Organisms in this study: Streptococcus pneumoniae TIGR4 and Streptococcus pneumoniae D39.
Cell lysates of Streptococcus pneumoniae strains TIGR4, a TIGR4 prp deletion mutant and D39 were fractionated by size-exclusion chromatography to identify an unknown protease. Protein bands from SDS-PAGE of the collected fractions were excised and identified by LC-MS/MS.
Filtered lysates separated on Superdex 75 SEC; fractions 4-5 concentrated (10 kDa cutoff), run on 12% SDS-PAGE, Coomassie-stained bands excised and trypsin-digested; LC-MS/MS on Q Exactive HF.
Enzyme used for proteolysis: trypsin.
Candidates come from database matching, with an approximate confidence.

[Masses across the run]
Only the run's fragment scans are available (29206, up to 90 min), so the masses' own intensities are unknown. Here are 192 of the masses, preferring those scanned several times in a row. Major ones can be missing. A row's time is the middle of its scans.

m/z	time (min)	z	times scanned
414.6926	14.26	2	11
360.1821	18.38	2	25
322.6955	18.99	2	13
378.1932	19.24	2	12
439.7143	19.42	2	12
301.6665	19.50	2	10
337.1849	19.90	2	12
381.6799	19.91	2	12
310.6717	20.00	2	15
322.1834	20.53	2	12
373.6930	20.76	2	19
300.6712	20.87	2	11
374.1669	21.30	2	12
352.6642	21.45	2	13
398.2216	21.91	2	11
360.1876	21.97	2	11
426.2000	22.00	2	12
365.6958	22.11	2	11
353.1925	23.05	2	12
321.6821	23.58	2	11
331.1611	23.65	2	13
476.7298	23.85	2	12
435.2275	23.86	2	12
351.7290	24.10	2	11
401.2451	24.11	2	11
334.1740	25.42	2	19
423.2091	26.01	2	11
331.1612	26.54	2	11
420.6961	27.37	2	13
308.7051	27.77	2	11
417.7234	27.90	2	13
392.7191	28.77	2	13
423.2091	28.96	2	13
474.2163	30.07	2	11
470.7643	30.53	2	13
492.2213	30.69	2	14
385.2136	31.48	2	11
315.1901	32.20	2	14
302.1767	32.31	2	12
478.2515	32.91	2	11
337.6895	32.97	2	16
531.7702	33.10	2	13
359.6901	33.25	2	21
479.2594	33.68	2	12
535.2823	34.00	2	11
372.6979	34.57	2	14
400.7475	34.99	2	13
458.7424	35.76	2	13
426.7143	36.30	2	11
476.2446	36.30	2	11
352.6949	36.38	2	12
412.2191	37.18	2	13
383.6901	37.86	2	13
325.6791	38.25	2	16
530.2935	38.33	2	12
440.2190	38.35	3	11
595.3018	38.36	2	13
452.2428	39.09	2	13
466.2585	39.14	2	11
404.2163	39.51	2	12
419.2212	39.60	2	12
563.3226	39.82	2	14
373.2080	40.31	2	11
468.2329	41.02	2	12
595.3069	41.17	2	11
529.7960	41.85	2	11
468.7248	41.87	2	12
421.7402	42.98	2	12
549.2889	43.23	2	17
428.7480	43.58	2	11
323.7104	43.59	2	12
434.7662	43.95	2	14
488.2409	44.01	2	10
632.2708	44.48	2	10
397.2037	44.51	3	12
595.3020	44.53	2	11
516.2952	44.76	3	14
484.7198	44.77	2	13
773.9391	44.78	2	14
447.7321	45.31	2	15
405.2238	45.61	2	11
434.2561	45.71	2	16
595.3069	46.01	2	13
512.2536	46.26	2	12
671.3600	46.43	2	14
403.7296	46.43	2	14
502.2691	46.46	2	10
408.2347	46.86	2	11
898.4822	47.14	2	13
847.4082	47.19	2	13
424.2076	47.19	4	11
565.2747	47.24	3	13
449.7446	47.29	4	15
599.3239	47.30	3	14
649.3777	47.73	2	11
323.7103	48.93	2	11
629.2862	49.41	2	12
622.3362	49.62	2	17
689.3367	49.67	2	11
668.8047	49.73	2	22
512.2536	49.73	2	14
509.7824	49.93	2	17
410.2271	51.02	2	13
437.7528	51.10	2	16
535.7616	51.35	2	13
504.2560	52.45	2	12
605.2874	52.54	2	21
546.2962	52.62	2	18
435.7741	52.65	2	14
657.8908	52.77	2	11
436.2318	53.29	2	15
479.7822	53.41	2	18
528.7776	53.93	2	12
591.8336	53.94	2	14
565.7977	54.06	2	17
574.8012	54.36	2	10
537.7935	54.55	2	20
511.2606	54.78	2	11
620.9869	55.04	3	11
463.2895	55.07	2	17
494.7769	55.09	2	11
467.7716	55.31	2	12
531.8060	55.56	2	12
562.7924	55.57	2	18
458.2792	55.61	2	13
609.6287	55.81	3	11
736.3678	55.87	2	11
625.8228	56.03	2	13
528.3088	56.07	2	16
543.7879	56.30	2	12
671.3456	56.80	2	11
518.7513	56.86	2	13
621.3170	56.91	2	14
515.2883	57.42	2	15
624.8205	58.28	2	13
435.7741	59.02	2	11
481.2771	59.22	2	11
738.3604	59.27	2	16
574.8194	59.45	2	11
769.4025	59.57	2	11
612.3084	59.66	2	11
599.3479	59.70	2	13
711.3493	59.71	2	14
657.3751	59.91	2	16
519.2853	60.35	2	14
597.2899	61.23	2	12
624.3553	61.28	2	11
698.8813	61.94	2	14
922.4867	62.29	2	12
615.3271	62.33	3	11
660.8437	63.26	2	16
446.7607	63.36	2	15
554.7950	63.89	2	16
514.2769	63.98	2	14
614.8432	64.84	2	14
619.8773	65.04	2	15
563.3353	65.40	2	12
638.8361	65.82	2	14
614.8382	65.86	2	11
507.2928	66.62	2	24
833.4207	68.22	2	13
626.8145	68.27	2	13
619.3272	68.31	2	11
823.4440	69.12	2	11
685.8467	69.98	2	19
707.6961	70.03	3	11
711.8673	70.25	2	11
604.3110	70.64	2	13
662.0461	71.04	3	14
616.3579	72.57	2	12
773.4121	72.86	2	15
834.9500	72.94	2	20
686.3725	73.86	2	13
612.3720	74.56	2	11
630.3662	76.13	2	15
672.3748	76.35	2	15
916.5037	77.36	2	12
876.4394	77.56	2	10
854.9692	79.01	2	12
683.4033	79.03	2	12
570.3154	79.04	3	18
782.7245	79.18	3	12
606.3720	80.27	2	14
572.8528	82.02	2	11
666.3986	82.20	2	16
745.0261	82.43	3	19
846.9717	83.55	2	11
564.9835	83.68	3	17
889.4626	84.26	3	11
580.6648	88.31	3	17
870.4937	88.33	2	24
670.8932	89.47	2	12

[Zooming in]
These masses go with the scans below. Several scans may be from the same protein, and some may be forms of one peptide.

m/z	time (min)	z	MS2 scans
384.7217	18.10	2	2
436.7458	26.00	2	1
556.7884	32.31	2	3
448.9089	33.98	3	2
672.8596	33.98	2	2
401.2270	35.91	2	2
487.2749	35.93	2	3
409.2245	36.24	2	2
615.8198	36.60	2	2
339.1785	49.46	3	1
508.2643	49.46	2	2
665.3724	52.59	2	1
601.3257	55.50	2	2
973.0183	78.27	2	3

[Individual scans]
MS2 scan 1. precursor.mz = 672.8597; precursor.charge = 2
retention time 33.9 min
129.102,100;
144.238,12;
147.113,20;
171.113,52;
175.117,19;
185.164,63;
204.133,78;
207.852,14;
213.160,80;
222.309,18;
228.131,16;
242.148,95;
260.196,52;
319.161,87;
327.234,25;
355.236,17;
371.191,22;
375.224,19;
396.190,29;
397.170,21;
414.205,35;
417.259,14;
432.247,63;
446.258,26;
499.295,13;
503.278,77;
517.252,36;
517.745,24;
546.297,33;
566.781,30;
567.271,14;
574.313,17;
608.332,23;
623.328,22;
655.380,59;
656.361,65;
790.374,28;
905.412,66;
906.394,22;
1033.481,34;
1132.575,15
Peptide call: VLVKDEDEKNR
Confidence in the match: very high, 99%
Explained peaks: 213.16 is b2, 905.41 is y7, 185.16 is a2, 517.25 is y8++, 1033.48 is y8, 546.30 is y4, 566.78 is y9++, 790.37 is y6, 623.33 is y10++, 175.12 is y1, 1132.58 is y9, 417.26 is y3

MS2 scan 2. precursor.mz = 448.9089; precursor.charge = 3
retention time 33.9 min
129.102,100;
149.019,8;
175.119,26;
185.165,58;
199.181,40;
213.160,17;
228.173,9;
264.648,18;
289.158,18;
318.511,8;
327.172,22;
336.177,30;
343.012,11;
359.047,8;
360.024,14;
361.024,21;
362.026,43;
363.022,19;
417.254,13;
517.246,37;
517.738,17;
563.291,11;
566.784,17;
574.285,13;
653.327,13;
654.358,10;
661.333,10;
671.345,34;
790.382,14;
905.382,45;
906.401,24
The same neutral mass as scan 1, at another charge and at about the same time. Shared peaks include that scan's b2, y1, y3, y6, y8++ and y9++.
Peptide call: VLVKDEDEKNR
Confidence in the match: very high, 99%
Explained peaks: 185.17 is a2, 905.38 is y7, 517.25 is y8++, 175.12 is y1, 264.65 is y4-H2O++, 289.16 is y2, 566.78 is y9++, 213.16 is b2, 790.38 is y6, 417.25 is y3, 661.33 is y5

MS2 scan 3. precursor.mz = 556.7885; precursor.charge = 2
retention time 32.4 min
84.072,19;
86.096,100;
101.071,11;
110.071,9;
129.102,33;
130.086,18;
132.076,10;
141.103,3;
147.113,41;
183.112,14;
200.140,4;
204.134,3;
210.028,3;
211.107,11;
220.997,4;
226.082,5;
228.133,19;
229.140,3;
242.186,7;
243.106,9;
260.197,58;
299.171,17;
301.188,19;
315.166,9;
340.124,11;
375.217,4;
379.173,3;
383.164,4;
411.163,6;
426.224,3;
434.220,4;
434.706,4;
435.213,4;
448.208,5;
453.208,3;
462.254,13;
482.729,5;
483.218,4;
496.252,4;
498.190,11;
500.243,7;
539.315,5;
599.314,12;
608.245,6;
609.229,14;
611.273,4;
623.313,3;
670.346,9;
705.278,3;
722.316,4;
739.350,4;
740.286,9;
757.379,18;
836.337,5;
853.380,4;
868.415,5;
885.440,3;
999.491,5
Peptide call: INQSAHSDIK
Confidence in the match: very high, 99%
Explained peaks: 86.10 is L/I immonium, 260.20 is y2, 147.11 is y1, 129.10 is y1-H2O, 228.13 is b2, 130.09 is y1-NH3, 757.38 is y7, 462.25 is y4, 599.31 is y5, 101.07 is Q immonium, 211.11 is b2-NH3, 340.12 is HSD internal, 110.07 is H immonium, 670.35 is y6, 243.11 is NQ internal, 500.24 is y9++, 242.19 is y2-H2O, 411.16 is AHSD internal, 999.49 is y9, 868.42 is y8-NH3, 836.34 is b8-NH3, 383.16 is SAHS internal, 375.22 is y3, 853.38 is b8, 200.14 is a2, 496.25 is b5-H2O, 434.71 is y8-NH3++, 434.22 is y8-H2O++, 453.21 is HSDI internal, 885.44 is y8

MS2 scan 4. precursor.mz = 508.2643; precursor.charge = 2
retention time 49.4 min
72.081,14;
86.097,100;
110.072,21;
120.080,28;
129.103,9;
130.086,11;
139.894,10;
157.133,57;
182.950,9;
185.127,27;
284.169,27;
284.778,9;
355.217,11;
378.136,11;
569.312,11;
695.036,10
Peptide call: IAFDDVAHK
Confidence in the match: high, 90%
Explained peaks: 86.10 is L/I immonium, 157.13 is a2, 120.08 is F immonium, 284.17 is y2, 185.13 is b2, 110.07 is H immonium, 72.08 is V immonium, 569.31 is y5, 130.09 is y1-NH3, 129.10 is y1-H2O

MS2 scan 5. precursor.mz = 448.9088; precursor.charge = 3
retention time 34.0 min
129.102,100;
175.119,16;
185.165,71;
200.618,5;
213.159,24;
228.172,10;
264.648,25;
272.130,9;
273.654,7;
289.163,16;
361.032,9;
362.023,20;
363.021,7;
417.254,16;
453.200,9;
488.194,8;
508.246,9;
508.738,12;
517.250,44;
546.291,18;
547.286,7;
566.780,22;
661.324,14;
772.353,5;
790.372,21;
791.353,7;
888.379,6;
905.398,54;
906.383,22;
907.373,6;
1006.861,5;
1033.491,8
Same neutral mass as scan 1, in a different charge state and at about the same time. Shared peaks include that scan's y1, y3, y4, y6, y7, y8, y8++ and y9++.
Peptide call: VLVKDEDEKNR
Confidence in the match: very high, 99%
Explained peaks: 185.17 is a2, 905.40 is y7, 517.25 is y8++, 264.65 is y4-H2O++, 213.16 is b2, 566.78 is y9++, 790.37 is y6, 546.29 is y4, 289.16 is y2, 175.12 is y1, 417.25 is y3, 661.32 is y5, 508.74 is y8-NH3++, 228.17 is VK internal, 508.25 is y8-H2O++, 272.13 is y2-NH3, 453.20 is y7++, 1033.49 is y8, 273.65 is y4++, 888.38 is y7-NH3, 772.35 is y6-H2O, 200.62 is y3-NH3++

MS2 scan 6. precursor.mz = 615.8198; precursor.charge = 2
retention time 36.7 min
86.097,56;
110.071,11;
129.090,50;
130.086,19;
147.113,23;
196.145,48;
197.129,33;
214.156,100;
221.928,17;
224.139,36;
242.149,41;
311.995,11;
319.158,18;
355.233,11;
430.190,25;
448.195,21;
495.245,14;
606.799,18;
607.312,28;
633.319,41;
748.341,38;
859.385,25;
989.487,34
Peptide call: QILQDGKEGDK
Confidence in the match: very high, 99%
Explained peaks: 214.16 is a2, 86.10 is L/I immonium, 633.32 is y6, 242.15 is b2, 748.34 is y7, 224.14 is b2-H2O, 989.49 is y9, 607.31 is parent-NH3++, 859.39 is y8-NH3, 430.19 is y4-H2O, 147.11 is y1, 130.09 is y1-NH3, 319.16 is y3, 495.25 is y9++, 355.23 is b3

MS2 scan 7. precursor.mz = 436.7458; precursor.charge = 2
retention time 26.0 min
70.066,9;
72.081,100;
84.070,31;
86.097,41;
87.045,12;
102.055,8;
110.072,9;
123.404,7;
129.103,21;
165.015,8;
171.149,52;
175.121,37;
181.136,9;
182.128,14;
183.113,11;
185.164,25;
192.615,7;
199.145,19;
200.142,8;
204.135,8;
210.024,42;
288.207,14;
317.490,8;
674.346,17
Peptide call: VVEQEIR
Confidence in the match: high, 85%
Alternatives: something unlisted [very low, 15%]
Explained peaks: 72.08 is V immonium, 171.15 is a2, 86.10 is L/I immonium, 175.12 is y1, 199.15 is b2, 674.35 is y5, 288.21 is y2, 181.14 is b2-H2O, 102.06 is E immonium

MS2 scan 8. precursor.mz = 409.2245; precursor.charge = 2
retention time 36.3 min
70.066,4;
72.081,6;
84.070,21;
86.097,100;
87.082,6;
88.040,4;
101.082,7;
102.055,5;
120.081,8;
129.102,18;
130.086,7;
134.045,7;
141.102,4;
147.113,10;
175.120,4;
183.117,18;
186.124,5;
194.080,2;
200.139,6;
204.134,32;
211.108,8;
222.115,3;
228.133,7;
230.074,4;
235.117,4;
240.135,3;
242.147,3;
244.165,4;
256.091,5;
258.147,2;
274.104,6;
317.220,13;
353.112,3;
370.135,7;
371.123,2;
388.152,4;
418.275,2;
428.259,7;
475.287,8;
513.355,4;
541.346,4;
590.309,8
Peptide call: LNDGTIGK
Confidence in the match: very high, 99%
Explained peaks: 86.10 is L/I immonium, 204.13 is y2, 129.10 is y1-H2O, 317.22 is y3, 147.11 is y1, 590.31 is y6, 475.29 is y5, 211.11 is b2-NH3, 130.09 is y1-NH3, 228.13 is b2, 274.10 is DGT internal, 200.14 is a2, 256.09 is DGT-H2O internal, 186.12 is y2-H2O, 88.04 is D immonium

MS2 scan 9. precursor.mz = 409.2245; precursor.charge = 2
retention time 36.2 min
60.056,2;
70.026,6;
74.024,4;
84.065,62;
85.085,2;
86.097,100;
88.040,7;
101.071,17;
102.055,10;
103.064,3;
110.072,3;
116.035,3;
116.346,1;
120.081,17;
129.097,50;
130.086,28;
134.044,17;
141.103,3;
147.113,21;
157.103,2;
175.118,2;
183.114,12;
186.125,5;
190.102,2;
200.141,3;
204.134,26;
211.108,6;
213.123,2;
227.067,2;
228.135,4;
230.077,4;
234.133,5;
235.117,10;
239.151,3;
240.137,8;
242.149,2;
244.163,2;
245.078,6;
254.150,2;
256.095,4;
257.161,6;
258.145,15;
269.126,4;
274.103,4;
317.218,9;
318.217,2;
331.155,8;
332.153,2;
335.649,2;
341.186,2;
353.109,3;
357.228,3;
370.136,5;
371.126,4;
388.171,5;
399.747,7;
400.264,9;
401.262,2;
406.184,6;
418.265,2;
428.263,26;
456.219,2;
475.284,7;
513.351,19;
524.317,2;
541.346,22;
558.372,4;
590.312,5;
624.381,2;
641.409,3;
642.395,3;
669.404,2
The same precursor as scan 8 and at about the same time. Recurring here: scan 8's b2, y1, y2, y3, y5 and y6.
Peptide call: LNDGTIGK
Confidence in the match: very high, 99%
Explained peaks: 86.10 is L/I immonium, 130.09 is y1-NH3, 204.13 is y2, 147.11 is y1, 317.22 is y3, 475.28 is y5, 88.04 is D immonium, 211.11 is b2-NH3, 186.13 is y2-H2O, 590.31 is y6, 228.14 is b2, 274.10 is DGT internal, 200.14 is a2, 418.27 is y4

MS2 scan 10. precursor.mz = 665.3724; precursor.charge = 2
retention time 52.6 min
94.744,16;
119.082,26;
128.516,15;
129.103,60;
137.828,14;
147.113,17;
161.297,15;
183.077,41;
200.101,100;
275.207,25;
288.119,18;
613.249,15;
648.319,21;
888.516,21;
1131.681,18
Peptide call: AQLENVSAELKK
Confidence in the match: high, 90%
Explained peaks: 200.10 is b2, 129.10 is y1-H2O, 183.08 is b2-NH3, 275.21 is y2, 888.52 is y8, 288.12 is SAE internal, 147.11 is y1

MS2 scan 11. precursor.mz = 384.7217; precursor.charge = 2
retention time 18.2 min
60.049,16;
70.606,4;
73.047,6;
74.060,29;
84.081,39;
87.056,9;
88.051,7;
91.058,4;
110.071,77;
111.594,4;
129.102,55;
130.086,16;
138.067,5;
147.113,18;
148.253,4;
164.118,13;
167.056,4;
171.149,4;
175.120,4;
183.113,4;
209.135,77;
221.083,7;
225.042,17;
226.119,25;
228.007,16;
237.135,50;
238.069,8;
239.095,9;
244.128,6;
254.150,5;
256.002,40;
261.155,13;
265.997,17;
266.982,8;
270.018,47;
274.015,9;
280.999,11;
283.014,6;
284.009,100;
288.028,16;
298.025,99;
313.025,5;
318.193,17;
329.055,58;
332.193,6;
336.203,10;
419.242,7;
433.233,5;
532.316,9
Peptide call: HVVTANK
Confidence in the match: very high, 99%
Explained peaks: 110.07 is H immonium, 129.10 is y1-H2O, 237.14 is b2, 84.08 is K-NH3 immonium, 74.06 is T immonium, 147.11 is y1, 318.19 is b3-H2O, 130.09 is y1-NH3, 261.16 is y2, 336.20 is b3, 87.06 is N immonium, 532.32 is y5, 419.24 is b4-H2O, 332.19 is y3, 244.13 is y2-NH3

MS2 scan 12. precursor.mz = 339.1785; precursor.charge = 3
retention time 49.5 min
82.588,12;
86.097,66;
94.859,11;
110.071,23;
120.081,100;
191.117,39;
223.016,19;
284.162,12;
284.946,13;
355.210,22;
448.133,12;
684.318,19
Peptide call: IAFDDVAHK
Confidence in the match: high, 85%
Alternatives: something unlisted [very low, 15%]
Explained peaks: 120.08 is F immonium, 86.10 is L/I immonium, 110.07 is H immonium, 355.21 is y3, 684.32 is y6

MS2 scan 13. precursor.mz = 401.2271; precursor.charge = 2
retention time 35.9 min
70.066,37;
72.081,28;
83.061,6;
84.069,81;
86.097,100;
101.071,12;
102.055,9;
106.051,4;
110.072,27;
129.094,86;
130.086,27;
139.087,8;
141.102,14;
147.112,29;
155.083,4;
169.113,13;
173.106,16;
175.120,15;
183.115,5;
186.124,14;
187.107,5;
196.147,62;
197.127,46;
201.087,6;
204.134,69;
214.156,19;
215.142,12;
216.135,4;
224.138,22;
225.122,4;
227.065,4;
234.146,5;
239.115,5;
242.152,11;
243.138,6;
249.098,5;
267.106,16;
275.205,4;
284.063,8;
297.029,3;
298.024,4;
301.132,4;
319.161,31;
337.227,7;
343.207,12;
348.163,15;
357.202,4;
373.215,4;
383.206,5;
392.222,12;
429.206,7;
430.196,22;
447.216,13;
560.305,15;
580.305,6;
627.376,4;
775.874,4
Compared with scan 6, this peptide measures about 429.19 Da lighter. Shared peaks include that scan's b2 and y1. Shifted by that mass: that scan's y6 to 204.13 (y2 here), y7 to 319.16 (y3 here), y9 to 560.31 (y5 here).
Peptide call: QILQDGK
Confidence in the match: very high, 98%
Explained peaks: 86.10 is L/I immonium, 204.13 is y2, 319.16 is y3, 147.11 is y1, 130.09 is y1-NH3, 224.14 is b2-H2O, 430.20 is y4-NH3, 214.16 is a2, 560.31 is y5, 186.12 is y2-H2O, 447.22 is y4, 392.22 is parent-H2O++, 101.07 is a1, 242.15 is b2, 337.23 is b3-H2O, 429.21 is y4-H2O, 580.31 is b5-H2O, 187.11 is y2-NH3, 225.12 is b2-NH3

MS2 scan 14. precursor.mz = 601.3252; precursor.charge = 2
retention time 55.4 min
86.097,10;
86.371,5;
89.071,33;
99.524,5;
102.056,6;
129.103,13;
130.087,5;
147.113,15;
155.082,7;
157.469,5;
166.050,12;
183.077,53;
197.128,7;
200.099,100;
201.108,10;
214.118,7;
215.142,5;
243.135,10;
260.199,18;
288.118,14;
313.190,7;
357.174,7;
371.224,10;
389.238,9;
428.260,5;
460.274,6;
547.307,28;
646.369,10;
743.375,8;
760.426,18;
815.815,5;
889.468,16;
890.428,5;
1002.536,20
Against scan 10, the neutral mass is about 128.09 Da lighter. Recurring here: scan 10's b2 and y1. Shifted by that mass: that scan's y8 to 760.43 (y7 here).
Peptide call: AQLENVSAELK
Confidence in the match: very high, 99%
Explained peaks: 200.10 is b2, 183.08 is b2-NH3, 547.31 is y5, 1002.54 is y9, 760.43 is y7, 260.20 is y2, 889.47 is y8, 147.11 is y1, 288.12 is SAE internal, 129.10 is y1-H2O, 86.10 is L/I immonium, 646.37 is y6, 243.14 is LE internal, 371.22 is y3-H2O, 389.24 is y3, 313.19 is b3, 214.12 is NV internal, 357.17 is LEN internal, 460.27 is y4, 102.06 is E immonium, 130.09 is y1-NH3

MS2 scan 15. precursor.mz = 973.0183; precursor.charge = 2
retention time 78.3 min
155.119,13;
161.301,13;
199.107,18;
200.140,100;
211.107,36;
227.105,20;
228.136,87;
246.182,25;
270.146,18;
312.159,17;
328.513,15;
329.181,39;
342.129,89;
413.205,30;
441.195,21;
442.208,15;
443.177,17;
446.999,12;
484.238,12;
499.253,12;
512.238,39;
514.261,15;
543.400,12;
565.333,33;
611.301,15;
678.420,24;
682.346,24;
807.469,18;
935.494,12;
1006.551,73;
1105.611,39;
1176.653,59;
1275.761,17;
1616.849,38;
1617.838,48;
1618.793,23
Peptide call: NITPEDVAVAQELGYVVK
Confidence in the match: very high, 99%
Explained peaks: 200.14 is a2, 342.13 is PED internal, 228.14 is b2, 1006.55 is y9, 1176.65 is y11, 512.24 is PEDVA internal, 1105.61 is y10, 329.18 is b3, 1616.85 is y15, 211.11 is b2-NH3, 565.33 is y5, 246.18 is y2, 678.42 is y6, 441.20 is PEDV internal, 199.11 is TP internal, 807.47 is y7, 443.18 is TPED internal, 312.16 is b3-NH3, 611.30 is PEDVAV internal

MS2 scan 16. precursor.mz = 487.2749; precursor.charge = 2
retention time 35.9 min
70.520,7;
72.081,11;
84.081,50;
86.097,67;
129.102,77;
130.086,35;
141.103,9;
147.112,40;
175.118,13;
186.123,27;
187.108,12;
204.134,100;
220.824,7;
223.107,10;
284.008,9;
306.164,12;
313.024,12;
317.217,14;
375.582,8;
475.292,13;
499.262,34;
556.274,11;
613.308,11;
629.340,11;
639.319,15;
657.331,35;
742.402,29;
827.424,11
Compared with scan 8, the neutral mass is about 156.10 Da heavier. Recurring here: scan 8's y1, y2, y3 and y5.
Peptide call: RLNDGTIGK
Confidence in the match: very high, 99%
Explained peaks: 204.13 is y2, 129.10 is y1-H2O, 86.10 is L/I immonium, 84.08 is K-NH3 immonium, 147.11 is y1, 657.33 is b6, 130.09 is y1-NH3, 499.26 is b4, 186.12 is y2-H2O, 639.32 is b6-H2O, 317.22 is y3, 475.29 is y5, 187.11 is y2-NH3, 827.42 is b8, 629.34 is a6, 556.27 is b5

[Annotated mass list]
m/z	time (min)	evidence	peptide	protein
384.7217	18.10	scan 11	HVVTANK	hom
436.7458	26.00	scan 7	VVEQEIR	ATP-dependent Clp protease, ATP-binding subunit (A0A0H2UNL3)
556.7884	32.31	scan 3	INQSAHSDIK	hom
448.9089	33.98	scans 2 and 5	VLVKDEDEKNR	hom
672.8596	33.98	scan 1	VLVKDEDEKNR	hom
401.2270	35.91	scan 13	QILQDGK	hom
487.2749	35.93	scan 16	RLNDGTIGK	hom
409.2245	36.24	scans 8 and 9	LNDGTIGK	hom
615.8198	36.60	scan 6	QILQDGKEGDK	hom
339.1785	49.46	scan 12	IAFDDVAHK	hom
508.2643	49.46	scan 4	IAFDDVAHK	hom
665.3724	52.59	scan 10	AQLENVSAELKK	hom
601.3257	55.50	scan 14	AQLENVSAELK	hom
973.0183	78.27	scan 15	NITPEDVAVAQELGYVVK	hom

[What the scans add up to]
- Scans 1, 2, 3, 4, 5, 6, 8, 9, 10, 11, 12, 13, 14, 15 and 16: 11 peptides of Homoserine dehydrogenase (hom, A0A0H2ZNU7). These scans cover residues 28-37, 41-51, 100-106, 219-227, 231-248, 321-329, 379-389 and 402-413 of its 428 residues.